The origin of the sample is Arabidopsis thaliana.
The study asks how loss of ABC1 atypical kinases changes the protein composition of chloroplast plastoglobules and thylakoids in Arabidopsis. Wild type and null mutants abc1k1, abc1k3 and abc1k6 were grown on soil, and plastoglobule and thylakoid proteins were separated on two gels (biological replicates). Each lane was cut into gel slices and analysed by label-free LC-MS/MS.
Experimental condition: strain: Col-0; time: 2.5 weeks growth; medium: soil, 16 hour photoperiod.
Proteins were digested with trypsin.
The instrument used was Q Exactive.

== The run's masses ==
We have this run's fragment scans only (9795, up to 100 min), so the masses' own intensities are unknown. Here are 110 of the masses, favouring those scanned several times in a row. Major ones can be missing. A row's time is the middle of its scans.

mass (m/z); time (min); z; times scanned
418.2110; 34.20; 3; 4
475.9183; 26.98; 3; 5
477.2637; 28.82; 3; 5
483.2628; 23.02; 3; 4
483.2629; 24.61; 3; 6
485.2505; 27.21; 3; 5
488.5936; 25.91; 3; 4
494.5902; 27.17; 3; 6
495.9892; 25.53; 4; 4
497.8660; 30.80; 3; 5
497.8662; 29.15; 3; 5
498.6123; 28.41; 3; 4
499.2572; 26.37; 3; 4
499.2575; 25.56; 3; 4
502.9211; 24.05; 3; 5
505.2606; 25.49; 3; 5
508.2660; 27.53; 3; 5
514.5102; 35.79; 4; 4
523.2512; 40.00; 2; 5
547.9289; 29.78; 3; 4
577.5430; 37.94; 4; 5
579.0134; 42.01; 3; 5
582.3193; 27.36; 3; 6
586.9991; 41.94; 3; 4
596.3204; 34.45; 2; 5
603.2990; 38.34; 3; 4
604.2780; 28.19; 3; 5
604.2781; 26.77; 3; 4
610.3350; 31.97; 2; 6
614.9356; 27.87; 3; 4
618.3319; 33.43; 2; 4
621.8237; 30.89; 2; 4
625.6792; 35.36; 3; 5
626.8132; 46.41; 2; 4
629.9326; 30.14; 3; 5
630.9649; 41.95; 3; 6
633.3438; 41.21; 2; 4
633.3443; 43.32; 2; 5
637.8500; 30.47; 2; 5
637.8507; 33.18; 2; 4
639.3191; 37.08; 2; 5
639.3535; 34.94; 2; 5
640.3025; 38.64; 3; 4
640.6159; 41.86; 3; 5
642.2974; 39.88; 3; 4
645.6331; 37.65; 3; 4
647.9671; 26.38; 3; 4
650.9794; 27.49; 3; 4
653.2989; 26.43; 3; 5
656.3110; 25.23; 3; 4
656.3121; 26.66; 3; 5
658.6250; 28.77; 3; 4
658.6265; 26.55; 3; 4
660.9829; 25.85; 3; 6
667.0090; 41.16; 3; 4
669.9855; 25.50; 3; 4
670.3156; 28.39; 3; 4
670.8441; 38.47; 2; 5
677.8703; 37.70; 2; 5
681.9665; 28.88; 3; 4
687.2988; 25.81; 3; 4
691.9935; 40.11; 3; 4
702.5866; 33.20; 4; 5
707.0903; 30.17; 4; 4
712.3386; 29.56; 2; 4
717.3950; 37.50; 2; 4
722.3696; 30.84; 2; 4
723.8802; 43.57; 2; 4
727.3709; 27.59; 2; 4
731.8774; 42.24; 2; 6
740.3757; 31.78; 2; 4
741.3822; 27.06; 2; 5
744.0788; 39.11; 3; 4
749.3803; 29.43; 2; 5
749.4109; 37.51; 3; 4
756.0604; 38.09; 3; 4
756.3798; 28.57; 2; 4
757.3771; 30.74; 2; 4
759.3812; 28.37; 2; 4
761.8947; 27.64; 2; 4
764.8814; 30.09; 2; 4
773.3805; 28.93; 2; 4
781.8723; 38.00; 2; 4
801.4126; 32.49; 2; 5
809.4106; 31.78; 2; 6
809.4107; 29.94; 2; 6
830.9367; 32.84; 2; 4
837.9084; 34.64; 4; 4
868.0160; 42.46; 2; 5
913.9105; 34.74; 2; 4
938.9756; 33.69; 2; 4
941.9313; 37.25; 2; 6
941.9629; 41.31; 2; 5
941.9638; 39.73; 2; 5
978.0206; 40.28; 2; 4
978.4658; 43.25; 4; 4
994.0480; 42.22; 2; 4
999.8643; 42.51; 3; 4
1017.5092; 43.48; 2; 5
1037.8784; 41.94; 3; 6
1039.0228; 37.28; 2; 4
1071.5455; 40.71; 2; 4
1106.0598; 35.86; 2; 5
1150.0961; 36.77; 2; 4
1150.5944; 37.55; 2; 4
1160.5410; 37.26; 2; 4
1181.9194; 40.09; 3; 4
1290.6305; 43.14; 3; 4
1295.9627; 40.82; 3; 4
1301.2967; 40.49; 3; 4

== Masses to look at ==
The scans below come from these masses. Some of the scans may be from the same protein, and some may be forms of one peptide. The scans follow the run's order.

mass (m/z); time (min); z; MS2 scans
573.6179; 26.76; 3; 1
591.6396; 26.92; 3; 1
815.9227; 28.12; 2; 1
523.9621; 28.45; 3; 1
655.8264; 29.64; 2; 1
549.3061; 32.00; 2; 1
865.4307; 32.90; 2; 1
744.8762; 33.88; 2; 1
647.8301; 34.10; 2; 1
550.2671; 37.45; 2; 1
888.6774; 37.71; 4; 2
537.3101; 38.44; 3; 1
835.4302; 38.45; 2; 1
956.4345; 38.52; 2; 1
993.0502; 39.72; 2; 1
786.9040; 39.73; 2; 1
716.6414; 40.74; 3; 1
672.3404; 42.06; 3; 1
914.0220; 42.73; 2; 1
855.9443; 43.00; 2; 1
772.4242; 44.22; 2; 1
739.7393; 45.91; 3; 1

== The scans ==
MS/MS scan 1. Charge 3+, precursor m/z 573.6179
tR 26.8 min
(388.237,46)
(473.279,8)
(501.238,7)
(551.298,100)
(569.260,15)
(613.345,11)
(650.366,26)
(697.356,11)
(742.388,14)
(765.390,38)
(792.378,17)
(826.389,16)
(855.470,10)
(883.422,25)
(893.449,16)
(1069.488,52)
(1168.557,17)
What each peak is: 388.24 = y4 | 551.30 = y5 | 650.37 = y6 | 765.39 = y7 | 893.45 = y9 | 501.24 = b5 | 697.36 = b7 | 883.42 = b9 | 1069.49 = b11 | 1168.56 = b12 | 569.26 = int. PVEGAD
Candidate sequences:
* GEEGKPVEGADVYVGGR | almost certain, 99%

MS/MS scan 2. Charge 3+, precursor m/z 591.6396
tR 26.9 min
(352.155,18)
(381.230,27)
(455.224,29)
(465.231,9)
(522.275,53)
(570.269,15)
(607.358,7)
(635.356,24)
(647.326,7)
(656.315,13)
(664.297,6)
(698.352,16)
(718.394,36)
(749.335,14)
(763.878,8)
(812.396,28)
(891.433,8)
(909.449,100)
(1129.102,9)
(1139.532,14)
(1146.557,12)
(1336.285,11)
What each peak is: 381.23 = y3 | 698.35 = y6 | 812.40 = y7 | 909.45 = y8 | 455.22 = y8²⁺ | 522.28 = b5 | 635.36 = b6 | 891.43 = y8-H2O | 718.39 = b7-H2O | 607.36 = a6
Candidate sequences:
* [+42.0106]-AHTLGLTQPNSTEPHK | highly likely, 90%

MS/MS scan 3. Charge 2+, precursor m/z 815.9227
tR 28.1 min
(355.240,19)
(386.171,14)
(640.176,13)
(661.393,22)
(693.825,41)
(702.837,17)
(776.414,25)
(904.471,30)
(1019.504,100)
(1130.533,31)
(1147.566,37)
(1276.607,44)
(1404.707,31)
What each peak is: 661.39 = y6 | 776.41 = y7 | 904.47 = y9 | 1019.50 = y10 | 1147.57 = y11 | 1276.61 = y12 | 702.84 = y13²⁺ | 355.24 = b3 | 1130.53 = y11-NH3 | 693.83 = y13-H2O²⁺ | 386.17 = int. QEQ
Candidate sequences:
* IIQEQN[+0.9840]GADSNTLVK | almost certain, 99%

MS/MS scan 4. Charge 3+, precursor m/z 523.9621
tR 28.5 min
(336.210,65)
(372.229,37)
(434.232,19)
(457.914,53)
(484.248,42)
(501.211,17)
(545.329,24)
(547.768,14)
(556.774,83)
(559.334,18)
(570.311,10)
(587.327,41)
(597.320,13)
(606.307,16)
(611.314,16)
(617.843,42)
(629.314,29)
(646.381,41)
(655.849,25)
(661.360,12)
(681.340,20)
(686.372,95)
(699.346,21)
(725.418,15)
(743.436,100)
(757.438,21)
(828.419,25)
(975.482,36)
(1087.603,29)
What each peak is: 545.33 = y5 | 646.38 = y6 | 743.44 = y7 | 1087.60 = y10 | 617.84 = y11²⁺ | 686.37 = y12²⁺ | 457.91 = y12³⁺ | 336.21 = b3 | 570.31 = b5 | 699.35 = b6 | 655.85 = b12²⁺ | 725.42 = y7-H2O | 681.34 = b6-H2O | 501.21 = int. HFSE
Candidate sequences:
* VVHFSEKPTGIDLK | almost certain, 99%

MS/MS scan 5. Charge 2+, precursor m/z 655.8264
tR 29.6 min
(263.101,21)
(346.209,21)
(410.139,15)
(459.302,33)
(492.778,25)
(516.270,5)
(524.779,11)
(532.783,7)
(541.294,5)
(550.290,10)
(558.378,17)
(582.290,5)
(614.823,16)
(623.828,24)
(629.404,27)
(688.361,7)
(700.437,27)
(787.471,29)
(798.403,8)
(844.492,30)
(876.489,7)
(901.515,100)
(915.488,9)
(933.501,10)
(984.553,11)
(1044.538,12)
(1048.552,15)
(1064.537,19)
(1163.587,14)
What each peak is: 346.21 = y4 | 629.40 = y7 | 700.44 = y8 | 787.47 = y9 | 844.49 = y10 | 901.52 = y11 | 1048.55 = y12 | 524.78 = y12²⁺ | 1163.59 = y13 | 582.29 = y13²⁺ | 263.10 = b2 | 410.14 = b3 | 984.55 = y12-CH4SO | 492.78 = y12-CH4SO²⁺ | 516.27 = y12-NH3²⁺ | 550.29 = y13-CH4SO²⁺ | 623.83 = parent-CH4SO²⁺
Candidate sequences:
* FDM[+15.9949]GGSAAVLGAAK | almost certain, 99%

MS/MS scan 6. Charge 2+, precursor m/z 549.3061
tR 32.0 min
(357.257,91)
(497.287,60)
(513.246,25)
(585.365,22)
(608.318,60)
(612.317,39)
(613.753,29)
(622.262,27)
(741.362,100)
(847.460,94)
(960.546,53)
What each peak is: 585.37 = y5 | 847.46 = y7 | 960.55 = y8 | 513.25 = b4 | 612.32 = b5 | 741.36 = b6
Candidate sequences:
* HLFDVEPIK | almost certain, 99%

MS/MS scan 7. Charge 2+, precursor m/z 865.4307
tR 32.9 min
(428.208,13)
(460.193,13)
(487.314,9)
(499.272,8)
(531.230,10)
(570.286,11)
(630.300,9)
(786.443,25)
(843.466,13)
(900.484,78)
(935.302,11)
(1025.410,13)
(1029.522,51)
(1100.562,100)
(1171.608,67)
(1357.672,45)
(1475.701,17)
What each peak is: 786.44 = y7 | 843.47 = y8 | 900.48 = y9 | 1029.52 = y10 | 1100.56 = y11 | 1171.61 = y12 | 1357.67 = y14 | 630.30 = b7
Candidate sequences:
* AMAVDAAAEGGPSDLNLK | highly likely, 90%

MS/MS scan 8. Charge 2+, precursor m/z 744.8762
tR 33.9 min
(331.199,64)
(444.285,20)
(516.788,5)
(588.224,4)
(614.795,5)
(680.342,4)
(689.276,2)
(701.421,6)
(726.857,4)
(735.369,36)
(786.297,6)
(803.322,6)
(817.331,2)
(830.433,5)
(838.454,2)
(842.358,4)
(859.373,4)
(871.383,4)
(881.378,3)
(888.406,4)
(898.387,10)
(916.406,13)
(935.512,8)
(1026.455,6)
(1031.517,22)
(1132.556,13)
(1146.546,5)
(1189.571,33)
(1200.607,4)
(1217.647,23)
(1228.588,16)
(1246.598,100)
What each peak is: nothing assigned
Candidate sequences: not identified

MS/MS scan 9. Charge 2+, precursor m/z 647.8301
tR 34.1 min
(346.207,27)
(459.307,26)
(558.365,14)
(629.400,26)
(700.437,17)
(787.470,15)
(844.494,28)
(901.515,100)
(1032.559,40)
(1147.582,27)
Relative to scan 5, the neutral mass is about 15.99 Da lighter. The peaks in common include scan 5's y4, y7, y8, y9, y10 and y11. Moved by the same mass: that scan's y12 to 1032.56, y13 to 1147.58.
What each peak is: 346.21 = y4 | 558.37 = y6 | 629.40 = y7 | 700.44 = y8 | 787.47 = y9 | 844.49 = y10 | 901.52 = y11 | 1032.56 = y12 | 1147.58 = y13
Candidate sequences:
* FDMGGSAAVLGAAK | almost certain, 99%

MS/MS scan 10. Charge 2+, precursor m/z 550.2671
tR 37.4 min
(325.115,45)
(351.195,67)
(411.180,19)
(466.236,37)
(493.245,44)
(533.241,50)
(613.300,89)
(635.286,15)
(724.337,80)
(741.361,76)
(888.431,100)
What each peak is: 466.24 = y4 | 613.30 = y5 | 741.36 = y6 | 888.43 = y7 | 493.25 = y8²⁺ | 724.34 = y6-NH3 | 635.29 = int. PFQFD
Candidate sequences:
* NPFQFDFGK | almost certain, 99%

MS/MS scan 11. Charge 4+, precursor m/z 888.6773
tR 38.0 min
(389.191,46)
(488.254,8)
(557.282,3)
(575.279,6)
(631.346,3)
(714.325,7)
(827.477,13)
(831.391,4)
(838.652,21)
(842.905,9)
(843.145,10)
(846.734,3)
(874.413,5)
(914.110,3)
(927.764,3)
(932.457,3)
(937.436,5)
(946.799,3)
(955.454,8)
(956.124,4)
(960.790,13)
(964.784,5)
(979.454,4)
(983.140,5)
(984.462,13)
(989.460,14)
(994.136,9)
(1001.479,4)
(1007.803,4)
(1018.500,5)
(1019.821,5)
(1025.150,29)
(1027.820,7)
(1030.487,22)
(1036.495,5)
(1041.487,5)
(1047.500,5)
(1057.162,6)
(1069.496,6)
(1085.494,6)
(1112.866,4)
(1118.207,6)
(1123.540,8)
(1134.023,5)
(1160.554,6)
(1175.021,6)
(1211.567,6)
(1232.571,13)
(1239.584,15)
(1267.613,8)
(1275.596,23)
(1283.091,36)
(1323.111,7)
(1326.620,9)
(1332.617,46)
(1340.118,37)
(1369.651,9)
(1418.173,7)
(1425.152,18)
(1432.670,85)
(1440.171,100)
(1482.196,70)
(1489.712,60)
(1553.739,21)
What each peak is: nothing assigned
Candidate sequences: unidentified

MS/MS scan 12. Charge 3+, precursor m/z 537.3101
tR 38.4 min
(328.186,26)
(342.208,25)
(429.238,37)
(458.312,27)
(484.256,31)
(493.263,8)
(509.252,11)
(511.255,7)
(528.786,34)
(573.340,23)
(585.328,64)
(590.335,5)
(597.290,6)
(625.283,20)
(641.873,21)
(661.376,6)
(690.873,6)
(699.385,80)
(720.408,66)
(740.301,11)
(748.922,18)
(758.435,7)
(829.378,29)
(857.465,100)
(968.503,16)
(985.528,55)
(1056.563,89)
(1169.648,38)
What each peak is: 458.31 = y4 | 573.34 = y5 | 720.41 = y6 | 857.47 = y7 | 429.24 = y7²⁺ | 985.53 = y8 | 493.26 = y8²⁺ | 1056.56 = y9 | 528.79 = y9²⁺ | 1169.65 = y10 | 585.33 = y10²⁺ | 641.87 = y11²⁺ | 699.39 = y12²⁺ | 748.92 = y13²⁺ | 328.19 = b3 | 968.50 = y8-NH3 | 484.26 = y8-H2O²⁺ | 690.87 = y12-NH3²⁺
Candidate sequences:
* LVDILAQHFDIVAR | almost certain, 99%

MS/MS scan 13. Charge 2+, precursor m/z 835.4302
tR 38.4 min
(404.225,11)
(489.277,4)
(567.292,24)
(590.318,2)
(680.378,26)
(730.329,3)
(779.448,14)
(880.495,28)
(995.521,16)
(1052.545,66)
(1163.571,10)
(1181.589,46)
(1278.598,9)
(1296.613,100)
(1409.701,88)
What each peak is: 404.23 = y4 | 567.29 = y5 | 680.38 = y6 | 779.45 = y7 | 880.50 = y8 | 995.52 = y9 | 1052.55 = y10 | 1181.59 = y11 | 1296.61 = y12 | 1409.70 = y13 | 489.28 = b4 | 1163.57 = y11-H2O | 1278.60 = y12-H2O
Candidate sequences:
* LFLDEGDTVIYTAGR | almost certain, 99%

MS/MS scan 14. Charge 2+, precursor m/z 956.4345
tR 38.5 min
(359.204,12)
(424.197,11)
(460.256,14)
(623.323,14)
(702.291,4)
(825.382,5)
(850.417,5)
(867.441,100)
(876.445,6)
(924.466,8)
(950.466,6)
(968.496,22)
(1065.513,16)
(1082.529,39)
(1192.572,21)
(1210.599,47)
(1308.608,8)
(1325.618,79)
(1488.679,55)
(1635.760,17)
What each peak is: 359.20 = y3 | 460.26 = y4 | 623.32 = y5 | 867.44 = y7 | 968.50 = y8 | 1082.53 = y9 | 1210.60 = y10 | 1325.62 = y11 | 1488.68 = y12 | 1635.76 = y13 | 424.20 = b3 | 702.29 = b5 | 850.42 = y7-NH3 | 950.47 = y8-H2O | 1065.51 = y9-NH3 | 1192.57 = y10-H2O | 1308.61 = y11-NH3
Candidate sequences:
* FEFYDQNTPFYTSPR | almost certain, 99%

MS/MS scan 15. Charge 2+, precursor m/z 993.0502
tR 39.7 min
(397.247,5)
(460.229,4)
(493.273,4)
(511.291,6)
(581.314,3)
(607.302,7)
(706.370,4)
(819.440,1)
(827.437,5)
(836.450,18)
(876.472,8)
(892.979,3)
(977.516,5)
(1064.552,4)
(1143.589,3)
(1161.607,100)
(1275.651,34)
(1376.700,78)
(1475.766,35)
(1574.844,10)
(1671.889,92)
What each peak is: 460.23 = y4 | 607.30 = y5 | 706.37 = y6 | 876.47 = y8 | 977.52 = y9 | 1064.55 = y10 | 1161.61 = y11 | 581.31 = y11²⁺ | 1275.65 = y12 | 1376.70 = y13 | 1475.77 = y14 | 1574.84 = y15 | 1671.89 = y16 | 836.45 = y16²⁺ | 1143.59 = y11-H2O | 827.44 = y16-H2O²⁺ | 397.25 = int. PVVT | 511.29 = int. PVVTN
Candidate sequences:
* SLIPVVTNPSTGLVFGNNR | almost certain, 99%

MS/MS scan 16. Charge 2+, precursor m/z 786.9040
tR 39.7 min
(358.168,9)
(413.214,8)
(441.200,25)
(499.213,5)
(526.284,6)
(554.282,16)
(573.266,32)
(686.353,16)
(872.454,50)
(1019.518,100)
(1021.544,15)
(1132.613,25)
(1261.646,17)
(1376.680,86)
What each peak is: 573.27 = y5 | 686.35 = y6 | 872.45 = y8 | 1019.52 = y9 | 1132.61 = y10 | 1261.65 = y11 | 1376.68 = y12 | 441.20 = b4 | 554.28 = b5
Candidate sequences:
* PVDELFSVIPEDGR | almost certain, 99%

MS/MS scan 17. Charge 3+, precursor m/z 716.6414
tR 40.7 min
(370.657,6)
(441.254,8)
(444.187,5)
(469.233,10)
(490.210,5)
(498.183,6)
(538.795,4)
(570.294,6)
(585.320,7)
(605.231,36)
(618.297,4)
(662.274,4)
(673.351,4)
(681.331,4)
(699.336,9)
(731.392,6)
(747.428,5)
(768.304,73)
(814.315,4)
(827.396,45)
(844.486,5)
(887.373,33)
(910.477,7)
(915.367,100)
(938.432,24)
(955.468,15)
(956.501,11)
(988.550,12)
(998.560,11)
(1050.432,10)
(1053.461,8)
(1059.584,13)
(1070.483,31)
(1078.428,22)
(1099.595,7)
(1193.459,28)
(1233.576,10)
What each peak is: 441.25 = y3 | 570.29 = y4 | 699.34 = y5 | 827.40 = y7 | 955.47 = y8 | 1070.48 = y9 | 490.21 = b3 | 605.23 = b4 | 768.30 = b5 | 915.37 = b6 | 1078.43 = b7 | 1193.46 = b8 | 681.33 = y5-H2O | 938.43 = y8-NH3 | 469.23 = y8-H2O²⁺ | 1053.46 = y9-NH3 | 887.37 = a6 | 1050.43 = a7
Candidate sequences:
* DRW[+31.9898]DYFYDQGAEEFFK | highly likely, 85%

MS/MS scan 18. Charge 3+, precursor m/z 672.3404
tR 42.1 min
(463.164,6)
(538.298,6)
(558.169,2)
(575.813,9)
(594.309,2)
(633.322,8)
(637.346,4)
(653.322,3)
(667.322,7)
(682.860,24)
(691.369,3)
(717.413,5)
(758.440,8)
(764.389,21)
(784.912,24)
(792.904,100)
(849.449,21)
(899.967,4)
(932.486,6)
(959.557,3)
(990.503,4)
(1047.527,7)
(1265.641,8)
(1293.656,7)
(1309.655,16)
What each peak is: nothing assigned
Candidate sequences: no reliable match

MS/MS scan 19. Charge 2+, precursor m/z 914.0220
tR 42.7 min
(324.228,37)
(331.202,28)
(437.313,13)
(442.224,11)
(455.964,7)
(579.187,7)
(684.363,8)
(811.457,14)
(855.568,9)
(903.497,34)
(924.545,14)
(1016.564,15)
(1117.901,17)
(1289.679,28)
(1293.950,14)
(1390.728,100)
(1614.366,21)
What each peak is: 331.20 = y3 | 903.50 = y8 | 1289.68 = y12 | 1390.73 = y13 | 324.23 = b3 | 437.31 = b4 | 811.46 = b8 | 924.55 = b9
Candidate sequences:
* LPLITTGDLPSFLQPSK | highly likely, 90%

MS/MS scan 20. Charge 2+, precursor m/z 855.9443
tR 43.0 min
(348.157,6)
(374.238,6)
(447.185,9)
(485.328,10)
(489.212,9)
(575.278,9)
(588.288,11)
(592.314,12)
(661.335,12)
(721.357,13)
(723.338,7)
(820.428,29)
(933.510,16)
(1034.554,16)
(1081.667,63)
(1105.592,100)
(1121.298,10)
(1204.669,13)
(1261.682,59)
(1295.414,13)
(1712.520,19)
What each peak is: 374.24 = y3 | 592.31 = y4 | 721.36 = y5 | 820.43 = y6 | 933.51 = y7 | 1034.55 = y8 | 1105.59 = y9 | 1204.67 = y10 | 1261.68 = y11 | 575.28 = y4-NH3 | 489.21 = b6-H2O | 588.29 = b7-H2O
Candidate sequences:
* SGTGFGVATLVEW[+31.9898]VQK | highly likely, 90%

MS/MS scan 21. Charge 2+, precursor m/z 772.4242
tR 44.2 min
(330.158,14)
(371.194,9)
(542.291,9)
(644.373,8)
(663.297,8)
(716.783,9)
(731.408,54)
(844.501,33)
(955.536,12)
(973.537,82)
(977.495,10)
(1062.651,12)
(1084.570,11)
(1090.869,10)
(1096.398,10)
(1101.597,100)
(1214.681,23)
What each peak is: 644.37 = y5 | 731.41 = y6 | 844.50 = y7 | 973.54 = y8 | 1101.60 = y9 | 1214.68 = y10 | 1084.57 = y9-NH3 | 542.29 = y9-H2O²⁺ | 371.19 = int. LQE
Candidate sequences:
* ESLLQEISDLQLR | almost certain, 99%

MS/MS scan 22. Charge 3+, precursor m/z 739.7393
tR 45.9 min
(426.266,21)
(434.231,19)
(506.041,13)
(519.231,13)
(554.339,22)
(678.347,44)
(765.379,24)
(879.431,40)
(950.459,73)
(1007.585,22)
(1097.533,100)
What each peak is: 434.23 = y4 | 678.35 = y6 | 765.38 = y7 | 879.43 = y8 | 950.46 = y9 | 1097.53 = y10 | 426.27 = b5 | 554.34 = b6 | 1007.59 = b11
Candidate sequences:
* AGLALQPIATALFANSPFTEGK | highly likely, 90%

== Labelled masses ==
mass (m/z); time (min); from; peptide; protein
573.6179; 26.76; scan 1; GEEGKPVEGADVYVGGR; NIR1
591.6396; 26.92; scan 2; [+42.0106]-AHTLGLTQPNSTEPHK; LAP1
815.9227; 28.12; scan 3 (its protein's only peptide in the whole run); IIQEQN[+0.9840]GADSNTLVK; SET domain-containing protein (A0A654ECW4) (rests on one peptide)
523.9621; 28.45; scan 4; VVHFSEKPTGIDLK; APL3
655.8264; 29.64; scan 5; FDM[+15.9949]GGSAAVLGAAK; LAP1 (or a close relative)
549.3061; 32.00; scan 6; HLFDVEPIK; UGT75C1
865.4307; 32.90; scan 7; AMAVDAAAEGGPSDLNLK; UGT75C1
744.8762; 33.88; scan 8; unlabelled; -
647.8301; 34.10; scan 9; FDMGGSAAVLGAAK; LAP1 (or a close relative)
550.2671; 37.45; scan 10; NPFQFDFGK; PTAC16
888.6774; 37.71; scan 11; unlabelled; -
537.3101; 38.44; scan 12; LVDILAQHFDIVAR; PURA
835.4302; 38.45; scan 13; LFLDEGDTVIYTAGR; CTPA1
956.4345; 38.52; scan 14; FEFYDQNTPFYTSPR; APL3
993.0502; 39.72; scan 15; SLIPVVTNPSTGLVFGNNR; PTAC16
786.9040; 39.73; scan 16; PVDELFSVIPEDGR; PTAC16
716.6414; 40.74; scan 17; DRW[+31.9898]DYFYDQGAEEFFK; CYP74A
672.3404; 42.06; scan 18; unlabelled; -
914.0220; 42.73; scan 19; LPLITTGDLPSFLQPSK; UGT75C1
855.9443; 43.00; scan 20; SGTGFGVATLVEW[+31.9898]VQK; LAP1
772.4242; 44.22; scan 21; ESLLQEISDLQLR; PTAC5
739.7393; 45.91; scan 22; AGLALQPIATALFANSPFTEGK; GSH1

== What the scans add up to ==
- Scans 2, 5, 9 and 20: 3 peptides of Leucine aminopeptidase 1 (LAP1, P30184). These scans cover residues 2-17, 312-325 and 501-516 of its 520 residues. 1 of the peptides could also come from a close relative.
- Scans 4 and 14: 2 peptides of Glucose-1-phosphate adenylyltransferase large subunit 3, chloroplastic (APL3, P55231). These scans cover residues 264-277 and 372-386 of its 521 residues.
- Scans 6, 7 and 19: 3 peptides of UDP-glycosyltransferase 75C1 (UGT75C1, Q0WW21). These scans cover residues 161-169, 173-189 and 432-449 of its 456 residues.
- Scans 10, 15 and 16: 3 peptides of Protein PLASTID TRANSCRIPTIONALLY ACTIVE 16, chloroplastic (PTAC16, Q9STF2). These scans cover residues 55-63, 69-87 and 332-345 of its 510 residues.